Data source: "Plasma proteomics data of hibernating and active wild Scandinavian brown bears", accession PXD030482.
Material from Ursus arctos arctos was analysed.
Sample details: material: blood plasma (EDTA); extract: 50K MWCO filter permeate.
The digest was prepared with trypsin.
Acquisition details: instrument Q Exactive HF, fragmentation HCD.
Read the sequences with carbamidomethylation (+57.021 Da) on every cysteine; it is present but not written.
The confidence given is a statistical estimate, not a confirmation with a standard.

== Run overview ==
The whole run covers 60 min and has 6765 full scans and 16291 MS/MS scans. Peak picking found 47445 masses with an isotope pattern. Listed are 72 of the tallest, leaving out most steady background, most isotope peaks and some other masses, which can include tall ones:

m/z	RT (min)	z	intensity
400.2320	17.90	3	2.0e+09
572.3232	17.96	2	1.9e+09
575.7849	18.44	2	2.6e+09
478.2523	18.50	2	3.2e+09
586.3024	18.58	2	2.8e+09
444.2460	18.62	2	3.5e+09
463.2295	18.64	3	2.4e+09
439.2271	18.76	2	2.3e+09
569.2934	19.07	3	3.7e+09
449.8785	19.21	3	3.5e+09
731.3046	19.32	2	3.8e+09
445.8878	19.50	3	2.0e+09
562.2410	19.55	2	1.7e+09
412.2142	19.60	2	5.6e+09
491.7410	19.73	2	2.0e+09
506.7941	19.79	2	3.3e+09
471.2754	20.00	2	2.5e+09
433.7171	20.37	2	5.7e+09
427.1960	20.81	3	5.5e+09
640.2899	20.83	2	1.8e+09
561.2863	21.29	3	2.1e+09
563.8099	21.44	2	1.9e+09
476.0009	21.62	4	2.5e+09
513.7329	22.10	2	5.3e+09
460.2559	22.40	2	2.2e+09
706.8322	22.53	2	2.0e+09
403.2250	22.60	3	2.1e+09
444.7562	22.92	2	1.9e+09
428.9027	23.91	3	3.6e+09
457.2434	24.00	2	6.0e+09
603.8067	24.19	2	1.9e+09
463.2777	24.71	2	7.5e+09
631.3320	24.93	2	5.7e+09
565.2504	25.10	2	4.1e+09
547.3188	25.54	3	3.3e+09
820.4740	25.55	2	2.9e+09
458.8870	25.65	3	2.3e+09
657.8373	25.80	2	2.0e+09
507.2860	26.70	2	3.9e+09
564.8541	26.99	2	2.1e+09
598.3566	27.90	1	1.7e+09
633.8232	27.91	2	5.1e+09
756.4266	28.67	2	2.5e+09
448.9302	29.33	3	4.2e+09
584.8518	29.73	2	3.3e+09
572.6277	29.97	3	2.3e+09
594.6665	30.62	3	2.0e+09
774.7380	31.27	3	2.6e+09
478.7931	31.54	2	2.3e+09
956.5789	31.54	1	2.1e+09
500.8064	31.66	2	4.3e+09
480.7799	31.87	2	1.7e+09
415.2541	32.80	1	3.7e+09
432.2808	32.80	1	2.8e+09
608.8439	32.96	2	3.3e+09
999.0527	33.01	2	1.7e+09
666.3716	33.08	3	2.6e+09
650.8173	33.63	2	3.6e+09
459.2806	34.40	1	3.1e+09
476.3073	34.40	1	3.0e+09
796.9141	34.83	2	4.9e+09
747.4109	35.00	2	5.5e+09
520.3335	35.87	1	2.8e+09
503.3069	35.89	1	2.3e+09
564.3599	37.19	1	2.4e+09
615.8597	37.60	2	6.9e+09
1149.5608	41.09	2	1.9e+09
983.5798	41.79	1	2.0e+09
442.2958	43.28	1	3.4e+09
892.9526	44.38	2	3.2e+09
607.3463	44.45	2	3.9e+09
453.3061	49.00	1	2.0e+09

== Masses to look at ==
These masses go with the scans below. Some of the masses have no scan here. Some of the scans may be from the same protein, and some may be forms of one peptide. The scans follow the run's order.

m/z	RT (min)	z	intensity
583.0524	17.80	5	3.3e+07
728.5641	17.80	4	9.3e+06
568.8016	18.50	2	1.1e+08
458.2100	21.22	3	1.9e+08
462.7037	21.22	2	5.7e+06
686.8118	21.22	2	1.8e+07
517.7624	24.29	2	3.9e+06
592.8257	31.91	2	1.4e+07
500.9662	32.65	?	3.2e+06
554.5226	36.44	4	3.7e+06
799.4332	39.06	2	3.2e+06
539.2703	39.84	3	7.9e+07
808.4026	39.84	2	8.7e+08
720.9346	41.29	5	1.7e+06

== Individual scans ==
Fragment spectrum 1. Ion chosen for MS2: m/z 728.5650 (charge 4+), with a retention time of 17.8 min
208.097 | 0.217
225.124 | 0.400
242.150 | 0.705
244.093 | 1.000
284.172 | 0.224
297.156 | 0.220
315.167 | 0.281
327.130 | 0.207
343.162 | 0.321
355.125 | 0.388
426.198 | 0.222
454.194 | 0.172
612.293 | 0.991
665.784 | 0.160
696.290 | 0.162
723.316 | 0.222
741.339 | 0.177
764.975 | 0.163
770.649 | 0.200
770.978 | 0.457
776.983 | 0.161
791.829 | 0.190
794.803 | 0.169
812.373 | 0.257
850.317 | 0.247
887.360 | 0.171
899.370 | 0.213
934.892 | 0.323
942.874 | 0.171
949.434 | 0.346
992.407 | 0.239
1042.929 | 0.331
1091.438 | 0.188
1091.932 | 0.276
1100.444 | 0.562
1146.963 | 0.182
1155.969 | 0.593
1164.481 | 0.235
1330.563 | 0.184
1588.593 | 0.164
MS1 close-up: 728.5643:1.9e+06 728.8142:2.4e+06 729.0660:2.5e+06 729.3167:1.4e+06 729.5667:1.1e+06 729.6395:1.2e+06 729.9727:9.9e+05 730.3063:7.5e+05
Interpreted peaks: 284.17 (y2), 612.29 (y5), 741.34 (y6), 812.37 (y7), 949.43 (y8), 1330.56 (y11), 665.78 (y11^2+), 791.83 (y13^2+), 899.37 (y15^2+), 934.89 (y16^2+), 992.41 (y17^2+), 1042.93 (y18^2+), 1100.44 (y19^2+), 1164.48 (y20^2+), 242.15 (b2), 1091.44 (y19-H2O^2+), 1091.93 (y19-NH3^2+), 1155.97 (y20-NH3^2+), 225.12 (b2-NH3), 244.09 (internal QD), 343.16 (internal VQD)
Shortlist:
#1 LQGDAVQDTDASQHDHEDHAEPACHK, 99%
Source protein: Alpha-1-antitrypsin (LOC103669781, A0A384CND2, Ursus maritimus)

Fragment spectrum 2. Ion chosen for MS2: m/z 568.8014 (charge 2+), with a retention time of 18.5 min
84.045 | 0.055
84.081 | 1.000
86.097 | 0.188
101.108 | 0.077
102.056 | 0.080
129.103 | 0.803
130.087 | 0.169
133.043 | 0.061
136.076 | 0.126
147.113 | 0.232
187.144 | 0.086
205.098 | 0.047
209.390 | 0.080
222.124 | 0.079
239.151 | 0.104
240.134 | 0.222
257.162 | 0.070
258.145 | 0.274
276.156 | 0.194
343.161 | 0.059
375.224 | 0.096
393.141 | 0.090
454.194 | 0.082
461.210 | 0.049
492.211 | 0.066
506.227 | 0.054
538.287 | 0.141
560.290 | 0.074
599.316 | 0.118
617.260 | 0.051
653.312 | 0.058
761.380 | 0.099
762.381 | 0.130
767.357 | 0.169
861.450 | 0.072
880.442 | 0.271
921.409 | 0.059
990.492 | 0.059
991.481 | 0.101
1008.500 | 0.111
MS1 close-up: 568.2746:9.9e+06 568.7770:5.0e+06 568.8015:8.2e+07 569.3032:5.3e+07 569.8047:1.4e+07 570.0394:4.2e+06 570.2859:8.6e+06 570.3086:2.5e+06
Interpreted peaks: 147.11 (y1), 276.16 (y2), 375.22 (y3), 538.29 (y4), 653.31 (y5), 767.36 (y6), 880.44 (y7), 1008.50 (y8), 257.16 (b2), 599.32 (b5), 762.38 (b6), 861.45 (b7), 990.49 (b8), 129.10 (y1-H2O), 130.09 (y1-NH3), 258.15 (y2-H2O), 991.48 (y8-NH3), 239.15 (b2-H2O), 240.13 (b2-NH3), 101.11 (a1), 560.29 (precursor-NH3^2+), 343.16 (internal IND), 393.14 (internal NDY), 492.21 (internal NDYV), 506.23 (internal INDY), 84.05 (imm. E-H2O), 84.08 (imm. K-NH3), 86.10 (imm. L/I), 102.06 (imm. E), 136.08 (imm. Y)
Shortlist:
#1 KQINDYVEK, 99%
Source protein: Alpha-1-antitrypsin (LOC103669781, A0A384CND2, Ursus maritimus)

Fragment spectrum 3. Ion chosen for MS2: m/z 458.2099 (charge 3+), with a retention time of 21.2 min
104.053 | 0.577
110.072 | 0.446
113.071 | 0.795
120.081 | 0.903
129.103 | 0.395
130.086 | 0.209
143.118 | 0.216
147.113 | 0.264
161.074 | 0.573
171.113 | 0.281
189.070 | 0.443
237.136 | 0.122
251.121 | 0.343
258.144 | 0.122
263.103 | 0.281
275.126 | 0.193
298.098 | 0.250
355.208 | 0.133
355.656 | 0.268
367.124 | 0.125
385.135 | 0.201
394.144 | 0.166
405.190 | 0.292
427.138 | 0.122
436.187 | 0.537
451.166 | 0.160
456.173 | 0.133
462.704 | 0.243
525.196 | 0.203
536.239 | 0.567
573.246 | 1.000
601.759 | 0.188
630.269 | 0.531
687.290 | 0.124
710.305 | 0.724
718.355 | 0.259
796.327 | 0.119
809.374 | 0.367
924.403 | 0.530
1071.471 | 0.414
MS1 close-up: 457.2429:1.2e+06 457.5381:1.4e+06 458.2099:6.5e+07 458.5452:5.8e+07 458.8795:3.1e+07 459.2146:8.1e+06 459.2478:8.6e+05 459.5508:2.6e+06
Interpreted peaks: 147.11 (y1), 436.19 (y3), 573.25 (y4), 710.31 (y5), 355.66 (y5^2+), 809.37 (y6), 405.19 (y6^2+), 924.40 (y7), 462.70 (y7^2+), 1071.47 (y8), 536.24 (y8^2+), 601.76 (y9^2+), 630.27 (y10^2+), 171.11 (b2), 129.10 (y1-H2O), 130.09 (y1-NH3), 258.14 (y2-H2O), 143.12 (a2), 161.07 (internal GM-CO), 189.07 (internal GM), 237.14 (internal VH), 263.10 (internal FD), 275.13 (internal HH), 298.10 (internal HC), 394.14 (internal MFD), 427.14 (internal HCE), 451.17 (internal GMFD), 104.05 (imm. M), 110.07 (imm. H), 120.08 (imm. F)
Shortlist:
#1 LGMFDVHHCEK, 99%
Source protein: Alpha-1-antitrypsin (LOC103669781, A0A384CND2, Ursus maritimus)

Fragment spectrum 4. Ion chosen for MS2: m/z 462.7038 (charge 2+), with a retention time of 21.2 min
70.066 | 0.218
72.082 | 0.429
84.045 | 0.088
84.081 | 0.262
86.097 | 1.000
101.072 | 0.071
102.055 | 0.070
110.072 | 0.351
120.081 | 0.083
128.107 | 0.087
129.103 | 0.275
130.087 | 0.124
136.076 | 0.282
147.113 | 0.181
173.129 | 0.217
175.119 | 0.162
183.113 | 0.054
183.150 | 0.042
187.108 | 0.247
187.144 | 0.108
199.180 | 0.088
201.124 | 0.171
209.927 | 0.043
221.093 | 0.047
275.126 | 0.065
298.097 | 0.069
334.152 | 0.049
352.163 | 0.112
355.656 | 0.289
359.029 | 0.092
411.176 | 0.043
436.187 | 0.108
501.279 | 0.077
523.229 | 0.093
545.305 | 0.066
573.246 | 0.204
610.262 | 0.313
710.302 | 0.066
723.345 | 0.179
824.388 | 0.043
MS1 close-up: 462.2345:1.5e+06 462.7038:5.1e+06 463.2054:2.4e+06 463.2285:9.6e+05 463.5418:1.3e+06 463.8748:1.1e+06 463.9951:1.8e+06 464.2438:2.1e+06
Against scan 3, this peptide measures about 448.21 Da lighter. The two peak together, so the shorter may have broken off the longer in the ion source. Recurring here: that scan's y1, y3, y4, y5 and y5^2+.
Interpreted peaks: 147.11 (y1), 436.19 (y3), 573.25 (y4), 710.30 (y5), 355.66 (y5^2+), 352.16 (b3), 129.10 (y1-H2O), 130.09 (y1-NH3), 334.15 (b3-H2O), 187.11 (a2), 72.08 (imm. V), 84.05 (imm. E-H2O), 84.08 (imm. K-NH3), 102.06 (imm. E), 110.07 (imm. H)
Shortlist:
#1 DVHHCEK, 95%
Source protein: Alpha-1-antitrypsin (LOC103669781, A0A384CND2, Ursus maritimus)

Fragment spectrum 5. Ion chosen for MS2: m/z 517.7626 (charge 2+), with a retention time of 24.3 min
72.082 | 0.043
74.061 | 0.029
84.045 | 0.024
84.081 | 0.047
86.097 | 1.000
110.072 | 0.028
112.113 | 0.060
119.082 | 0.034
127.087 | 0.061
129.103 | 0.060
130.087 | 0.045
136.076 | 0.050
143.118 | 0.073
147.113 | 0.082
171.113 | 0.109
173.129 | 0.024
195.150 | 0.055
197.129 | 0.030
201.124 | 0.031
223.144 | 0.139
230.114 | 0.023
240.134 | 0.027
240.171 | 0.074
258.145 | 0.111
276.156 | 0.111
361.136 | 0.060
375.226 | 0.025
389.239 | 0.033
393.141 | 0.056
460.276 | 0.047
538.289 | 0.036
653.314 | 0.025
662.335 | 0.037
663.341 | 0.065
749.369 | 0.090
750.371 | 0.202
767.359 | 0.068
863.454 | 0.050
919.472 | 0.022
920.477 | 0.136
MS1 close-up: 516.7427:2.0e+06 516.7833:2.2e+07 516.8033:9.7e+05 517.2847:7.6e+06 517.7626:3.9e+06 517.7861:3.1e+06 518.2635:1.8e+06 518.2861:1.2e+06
Relative to scan 2, the neutral mass is about 102.08 Da lighter. Shared peaks include that scan's y1, y2, y3, y4, y5 and y6.
Interpreted peaks: 147.11 (y1), 276.16 (y2), 375.23 (y3), 538.29 (y4), 653.31 (y5), 767.36 (y6), 129.10 (y1-H2O), 130.09 (y1-NH3), 258.15 (y2-H2O), 127.09 (a1), 240.17 (a2), 393.14 (internal NDY), 72.08 (imm. V), 84.05 (imm. E-H2O), 84.08 (imm. K-NH3), 86.10 (imm. L/I), 136.08 (imm. Y)
Shortlist:
#1 [Delta:H(2)C(2)]-QINDYVEK, 90%
Source protein: Alpha-1-antitrypsin (LOC103669781, A0A384CND2, Ursus maritimus)

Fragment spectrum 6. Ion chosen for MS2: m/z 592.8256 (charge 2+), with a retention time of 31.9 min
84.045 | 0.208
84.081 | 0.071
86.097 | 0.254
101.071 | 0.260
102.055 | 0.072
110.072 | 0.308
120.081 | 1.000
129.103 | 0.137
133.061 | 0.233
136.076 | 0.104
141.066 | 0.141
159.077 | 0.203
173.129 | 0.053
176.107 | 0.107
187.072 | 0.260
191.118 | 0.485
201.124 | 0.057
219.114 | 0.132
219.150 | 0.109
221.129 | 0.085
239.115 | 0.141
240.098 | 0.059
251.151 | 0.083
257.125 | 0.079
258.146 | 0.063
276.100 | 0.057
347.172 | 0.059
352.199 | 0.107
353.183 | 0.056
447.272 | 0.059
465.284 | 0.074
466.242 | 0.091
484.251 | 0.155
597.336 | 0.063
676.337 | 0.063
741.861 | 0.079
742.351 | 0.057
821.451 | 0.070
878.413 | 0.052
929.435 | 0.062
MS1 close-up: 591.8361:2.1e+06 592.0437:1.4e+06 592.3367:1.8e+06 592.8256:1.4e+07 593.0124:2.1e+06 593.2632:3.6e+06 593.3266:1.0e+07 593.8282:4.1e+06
Interpreted peaks: 133.06 (y1), 484.25 (y4), 597.34 (y5), 219.11 (b2), 347.17 (b3), 466.24 (y4-H2O), 821.45 (y7-NH3), 191.12 (a2), 239.12 (internal HT), 251.15 (internal LH), 257.13 (internal QQ), 352.20 (internal LHT), 465.28 (internal LLHT), 84.05 (imm. Q-NH3), 86.10 (imm. L/I), 101.07 (imm. Q), 110.07 (imm. H), 120.08 (imm. F)
Shortlist:
#1 AFQQLLHTLN, 99%
Source protein: Alpha-1-antitrypsin (LOC103669781, A0A384CND2, Ursus maritimus)

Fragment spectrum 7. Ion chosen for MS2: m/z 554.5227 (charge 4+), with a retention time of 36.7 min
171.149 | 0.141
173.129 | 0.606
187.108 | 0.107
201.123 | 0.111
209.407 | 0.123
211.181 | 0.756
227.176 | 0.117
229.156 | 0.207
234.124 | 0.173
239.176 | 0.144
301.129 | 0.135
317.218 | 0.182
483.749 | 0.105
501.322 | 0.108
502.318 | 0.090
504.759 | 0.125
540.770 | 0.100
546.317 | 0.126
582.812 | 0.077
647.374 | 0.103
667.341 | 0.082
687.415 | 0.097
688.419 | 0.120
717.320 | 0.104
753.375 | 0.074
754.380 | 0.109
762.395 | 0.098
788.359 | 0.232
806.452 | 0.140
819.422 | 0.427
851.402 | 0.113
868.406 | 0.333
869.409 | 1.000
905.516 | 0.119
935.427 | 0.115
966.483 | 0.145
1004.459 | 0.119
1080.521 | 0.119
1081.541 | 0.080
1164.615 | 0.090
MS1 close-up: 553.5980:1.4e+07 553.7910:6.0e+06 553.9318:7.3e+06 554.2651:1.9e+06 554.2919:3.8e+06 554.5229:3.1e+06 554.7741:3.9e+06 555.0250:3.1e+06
Interpreted peaks: 647.37 (y6), 762.40 (y7), 819.42 (y8), 966.48 (y9), 483.75 (y9^2+), 1080.52 (y10), 540.77 (y10^2+), 201.12 (b2), 717.32 (b6), 788.36 (b7), 935.43 (b8), 1004.46 (b9-H2O), 173.13 (a2)
Shortlist:
#1 SLYHSEAFSINFGDTEAAKK, 99%
Source protein: Alpha-1-antitrypsin (LOC103669781, A0A384CND2, Ursus maritimus)

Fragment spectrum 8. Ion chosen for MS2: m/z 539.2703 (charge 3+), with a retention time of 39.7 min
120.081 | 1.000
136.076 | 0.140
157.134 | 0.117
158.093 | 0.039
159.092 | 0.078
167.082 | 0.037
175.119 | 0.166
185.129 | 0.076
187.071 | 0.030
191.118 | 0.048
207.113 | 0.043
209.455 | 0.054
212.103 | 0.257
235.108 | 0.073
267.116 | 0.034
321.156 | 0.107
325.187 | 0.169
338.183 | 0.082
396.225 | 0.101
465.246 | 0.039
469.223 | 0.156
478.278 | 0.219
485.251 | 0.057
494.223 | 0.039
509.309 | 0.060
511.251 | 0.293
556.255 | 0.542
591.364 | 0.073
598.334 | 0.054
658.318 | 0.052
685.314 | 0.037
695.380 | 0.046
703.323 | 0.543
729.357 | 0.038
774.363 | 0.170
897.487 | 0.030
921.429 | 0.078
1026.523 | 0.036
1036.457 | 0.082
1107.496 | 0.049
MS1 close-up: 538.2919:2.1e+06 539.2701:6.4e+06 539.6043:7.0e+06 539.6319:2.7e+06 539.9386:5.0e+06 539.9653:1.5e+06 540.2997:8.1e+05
Interpreted peaks: 175.12 (y1), 338.18 (y2), 469.22 (y3), 556.26 (y4), 703.32 (y5), 774.36 (y6), 921.43 (y7), 1036.46 (y8), 1107.50 (y9), 185.13 (b2), 396.23 (b4), 509.31 (b5), 695.38 (b7), 158.09 (y1-NH3), 321.16 (y2-NH3), 685.31 (y5-H2O), 157.13 (a2), 187.07 (internal AD), 212.10 (internal PN), 325.19 (internal PNL), 511.25 (internal PNLAD), 658.32 (internal PNLADF), 120.08 (imm. F), 136.08 (imm. Y)
Shortlist:
#1 IAPNLADFAFSMYR, 99%
Source protein: Alpha-1-antitrypsin (LOC103669781, A0A384CND2, Ursus maritimus)
Likely co-fragmented peptide: AYLHILGEELGFVR, charge 3, m/z 539.63; its peaks: 235.11 (b2), 478.28 (y4), 485.25 (b4), 591.36 (y5), 598.33 (b5), 897.49 (b8), 1026.52 (b9)

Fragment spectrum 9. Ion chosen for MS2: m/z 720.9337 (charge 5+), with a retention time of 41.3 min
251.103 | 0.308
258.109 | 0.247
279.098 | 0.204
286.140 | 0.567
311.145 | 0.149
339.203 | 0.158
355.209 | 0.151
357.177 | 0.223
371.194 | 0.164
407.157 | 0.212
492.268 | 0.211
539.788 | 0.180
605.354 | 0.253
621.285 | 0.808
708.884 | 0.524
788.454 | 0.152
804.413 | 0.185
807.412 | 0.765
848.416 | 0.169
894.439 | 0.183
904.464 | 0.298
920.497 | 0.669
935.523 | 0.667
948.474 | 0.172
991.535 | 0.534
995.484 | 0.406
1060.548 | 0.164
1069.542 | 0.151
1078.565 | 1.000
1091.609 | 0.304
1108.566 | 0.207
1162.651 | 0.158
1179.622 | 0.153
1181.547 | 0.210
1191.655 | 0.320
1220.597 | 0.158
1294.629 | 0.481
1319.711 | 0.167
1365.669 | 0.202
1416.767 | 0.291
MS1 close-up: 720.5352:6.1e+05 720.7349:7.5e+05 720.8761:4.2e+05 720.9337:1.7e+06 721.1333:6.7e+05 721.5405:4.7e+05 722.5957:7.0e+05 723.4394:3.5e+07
Interpreted peaks: 621.29 (y5), 311.15 (y5^2+), 848.42 (y7)
Shortlist:
#1 WEKPFEAEHTSVEDFHVDEHTTVQVPMMSR via the M+2 peak, 55%
#2 none of these, 45%
Source protein: Alpha-1-antitrypsin (LOC103669781, A0A384CND2, Ursus maritimus), if the peptide is right

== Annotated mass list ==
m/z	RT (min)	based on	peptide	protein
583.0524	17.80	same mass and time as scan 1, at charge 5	LQGDAVQDTDASQHDHEDHAEPACHK	Alpha-1-antitrypsin (A0A384CND2)
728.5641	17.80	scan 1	LQGDAVQDTDASQHDHEDHAEPACHK	Alpha-1-antitrypsin (A0A384CND2)
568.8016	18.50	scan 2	KQINDYVEK	Alpha-1-antitrypsin (A0A384CND2)
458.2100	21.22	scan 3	LGMFDVHHCEK	Alpha-1-antitrypsin (A0A384CND2)
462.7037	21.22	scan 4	DVHHCEK	Alpha-1-antitrypsin (A0A384CND2)
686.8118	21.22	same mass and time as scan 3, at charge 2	LGMFDVHHCEK	Alpha-1-antitrypsin (A0A384CND2)
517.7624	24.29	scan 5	[Delta:H(2)C(2)]-QINDYVEK	Alpha-1-antitrypsin (A0A384CND2)
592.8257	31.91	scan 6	AFQQLLHTLN	Alpha-1-antitrypsin (A0A384CND2)
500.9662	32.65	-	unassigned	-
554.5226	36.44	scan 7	SLYHSEAFSINFGDTEAAKK	Alpha-1-antitrypsin (A0A384CND2)
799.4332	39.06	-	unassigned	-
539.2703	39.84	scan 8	IAPNLADFAFSMYR	Alpha-1-antitrypsin (A0A384CND2)
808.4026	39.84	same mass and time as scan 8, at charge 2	IAPNLADFAFSMYR	Alpha-1-antitrypsin (A0A384CND2)
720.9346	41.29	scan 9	WEKPFEAEHTSVEDFHVDEHTTVQVPMMSR via the M+2 peak (uncertain)	Alpha-1-antitrypsin (A0A384CND2), if the peptide is right

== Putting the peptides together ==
- Scans 1, 2, 3, 4, 5, 6, 7 and 8: 8 peptides of Alpha-1-antitrypsin (LOC103669781, A0A384CND2, Ursus maritimus). These scans cover residues 27-66, 122-131, 163-190 and 251-261 of its 421 residues. Scan 9 may belong here too.